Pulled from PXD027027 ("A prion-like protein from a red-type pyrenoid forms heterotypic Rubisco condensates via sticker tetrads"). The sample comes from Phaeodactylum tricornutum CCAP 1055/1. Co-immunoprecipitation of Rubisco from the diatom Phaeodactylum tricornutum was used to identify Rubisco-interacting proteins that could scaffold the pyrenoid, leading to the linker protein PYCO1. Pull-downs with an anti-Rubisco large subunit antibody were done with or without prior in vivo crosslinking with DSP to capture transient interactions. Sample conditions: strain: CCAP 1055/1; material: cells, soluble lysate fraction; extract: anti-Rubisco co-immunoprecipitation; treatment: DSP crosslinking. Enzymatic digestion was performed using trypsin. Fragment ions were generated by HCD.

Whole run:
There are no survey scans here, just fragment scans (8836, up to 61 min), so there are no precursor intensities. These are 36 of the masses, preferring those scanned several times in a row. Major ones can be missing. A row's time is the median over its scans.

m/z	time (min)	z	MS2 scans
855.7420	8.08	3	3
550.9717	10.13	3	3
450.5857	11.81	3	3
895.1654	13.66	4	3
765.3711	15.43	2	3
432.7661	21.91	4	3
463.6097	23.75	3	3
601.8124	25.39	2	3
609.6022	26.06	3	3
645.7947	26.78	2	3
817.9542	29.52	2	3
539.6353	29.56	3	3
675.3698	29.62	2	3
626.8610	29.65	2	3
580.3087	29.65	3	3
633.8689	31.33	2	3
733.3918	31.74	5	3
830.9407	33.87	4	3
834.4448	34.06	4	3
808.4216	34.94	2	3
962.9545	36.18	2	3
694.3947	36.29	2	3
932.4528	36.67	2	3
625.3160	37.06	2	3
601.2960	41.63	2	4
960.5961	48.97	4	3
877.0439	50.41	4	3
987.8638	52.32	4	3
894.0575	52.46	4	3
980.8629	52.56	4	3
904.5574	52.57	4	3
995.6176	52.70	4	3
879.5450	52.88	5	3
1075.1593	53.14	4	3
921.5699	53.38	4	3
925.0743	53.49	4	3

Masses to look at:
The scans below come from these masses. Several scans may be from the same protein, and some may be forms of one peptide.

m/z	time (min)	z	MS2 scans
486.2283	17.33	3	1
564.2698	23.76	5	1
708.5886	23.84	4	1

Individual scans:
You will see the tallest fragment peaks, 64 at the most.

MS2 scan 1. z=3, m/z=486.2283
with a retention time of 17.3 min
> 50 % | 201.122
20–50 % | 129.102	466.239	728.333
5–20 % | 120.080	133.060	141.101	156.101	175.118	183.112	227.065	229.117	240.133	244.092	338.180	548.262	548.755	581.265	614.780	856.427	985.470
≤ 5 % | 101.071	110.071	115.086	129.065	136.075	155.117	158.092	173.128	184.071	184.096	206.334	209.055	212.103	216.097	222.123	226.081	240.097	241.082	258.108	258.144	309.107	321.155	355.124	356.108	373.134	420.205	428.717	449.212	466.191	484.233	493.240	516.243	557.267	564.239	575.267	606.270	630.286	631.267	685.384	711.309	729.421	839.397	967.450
Peak assignments:
- Q immonium, 101.07
- F immonium, 120.08
- Y immonium, 136.08
- y1-NH3, 158.09
- y1, 175.12
- a2, 201.12
- internal-DQ-CO, 216.10
- b2, 229.12
- internal-QE-H2O, 240.10
- internal-EK-H2O, 240.13
- internal-DQ, 244.09
- internal-QE, 258.11
- internal-EK, 258.14
- y2-NH3, 321.16
- y2, 338.18
- internal-DQE-H2O, 355.12
- internal-DQE, 373.13
- y6-NH3 2+, 420.21
- y6 2+, 428.72
- y3-NH3, 449.21
- y3, 466.24
- y7-H2O 2+, 484.23
- y7 2+, 493.24
- y8-H2O 2+, 548.26
- y8-NH3 2+, 548.76
- y8 2+, 557.27
- y4-NH3, 564.24
- y4, 581.27
- y9-NH3 2+, 606.27
- y9 2+, 614.78
- y5-NH3, 711.31
- y5, 728.33
- y6-NH3, 839.40
- y6, 856.43
- y7-H2O, 967.45
- y7, 985.47
Candidates:
1. DIDQEKFDQYR (confidence 99%)

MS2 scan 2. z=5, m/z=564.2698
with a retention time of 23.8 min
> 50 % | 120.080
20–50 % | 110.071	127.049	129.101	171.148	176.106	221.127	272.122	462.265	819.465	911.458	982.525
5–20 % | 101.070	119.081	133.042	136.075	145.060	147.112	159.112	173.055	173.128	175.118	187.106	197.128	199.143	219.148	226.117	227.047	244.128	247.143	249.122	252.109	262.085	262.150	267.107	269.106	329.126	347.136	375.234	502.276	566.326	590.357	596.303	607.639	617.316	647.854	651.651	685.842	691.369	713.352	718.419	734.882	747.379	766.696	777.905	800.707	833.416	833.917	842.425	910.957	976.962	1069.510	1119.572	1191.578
Peak assignments:
- Q immonium, 101.07
- H immonium, 110.07
- F immonium, 120.08
- C(cam) immonium, 133.04
- Y immonium, 136.08
- a2, 145.06
- internal-SV-CO, 159.11
- b2, 173.06
- y1, 175.12
- internal-SV, 187.11
- internal-VF-CO, 219.15
- internal-FT-CO, 221.13
- a3, 244.13
- internal-VF, 247.14
- internal-FT, 249.12
- internal-HN, 252.11
- internal-TC[Carbamidomethyl], 262.09
- y2, 262.15
- internal-HE, 267.11
- internal-MH, 269.11
- b3, 272.12
- internal-C[Carbamidomethyl]SV-H2O, 329.13
- internal-C[Carbamidomethyl]SV, 347.14
- y3, 375.23
- y4, 462.27
- y5, 590.36
- y15 3+, 607.64
- y10 2+, 617.32
- y11 2+, 685.84
- y18 3+, 713.35
- y6, 718.42
- y19 3+, 766.70
- y13 2+, 777.91
- y7, 819.47
- y14-H2O 2+, 833.42
- y14-NH3 2+, 833.92
- y14 2+, 842.43
- y15 2+, 910.96
- y15 2+ iso1, 911.46
- y8, 982.53
Candidates:
1. GDVFTC[Carbamidomethyl]SVMHEALHNHYTQKSISR (confidence 99%)

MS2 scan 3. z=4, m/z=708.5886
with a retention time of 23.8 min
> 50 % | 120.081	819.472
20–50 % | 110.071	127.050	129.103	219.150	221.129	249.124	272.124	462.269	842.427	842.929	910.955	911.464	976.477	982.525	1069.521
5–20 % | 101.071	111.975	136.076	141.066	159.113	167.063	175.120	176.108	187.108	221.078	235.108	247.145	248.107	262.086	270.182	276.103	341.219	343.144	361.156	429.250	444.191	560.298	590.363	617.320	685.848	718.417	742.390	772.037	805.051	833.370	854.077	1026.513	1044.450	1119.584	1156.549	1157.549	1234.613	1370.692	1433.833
Relative to scan 2, this peptide measures about 14.01 Da heavier. Shared peaks include scan 2's y5, y6, y7, y8, y10 2+, y11 2+, y14 2+ and y15 2+.
Peak assignments:
- Q immonium, 101.07
- H immonium, 110.07
- F immonium, 120.08
- Y immonium, 136.08
- internal-SV-CO, 159.11
- y1, 175.12
- internal-SV, 187.11
- internal-VF-CO, 219.15
- internal-FT-CO, 221.13
- internal-VF, 247.15
- internal-TC[Propionamide]-CO, 248.11
- internal-FT, 249.12
- internal-C[Propionamide]S, 262.09
- b3, 272.12
- internal-TC[Propionamide], 276.10
- internal-C[Propionamide]SV-H2O, 343.14
- internal-C[Propionamide]SV, 361.16
- y4, 462.27
- y9 2+, 560.30
- y5, 590.36
- y10 2+, 617.32
- y11 2+, 685.85
- y6, 718.42
- y12 2+, 742.39
- y20 3+, 805.05
- y7, 819.47
- y14 2+, 842.43
- y14 2+ iso1, 842.93
- y21 3+, 854.08
- y15 2+, 910.96
- y15 2+ iso1, 911.46
- y16 2+, 976.48
- y8, 982.53
- y18 2+, 1069.52
- y9, 1119.58
- y19 2+, 1156.55
- y11, 1370.69
Candidates:
1. GDVFTC[Propionamide]SVMHEALHNHYTQKSISR (confidence 90%)

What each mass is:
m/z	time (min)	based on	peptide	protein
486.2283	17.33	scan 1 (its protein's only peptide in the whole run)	DIDQEKFDQYR	Lhcf13 (rests on one peptide)
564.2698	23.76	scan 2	GDVFTC[Carbamidomethyl]SVMHEALHNHYTQKSISR	-
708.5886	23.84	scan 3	GDVFTC[Propionamide]SVMHEALHNHYTQKSISR	-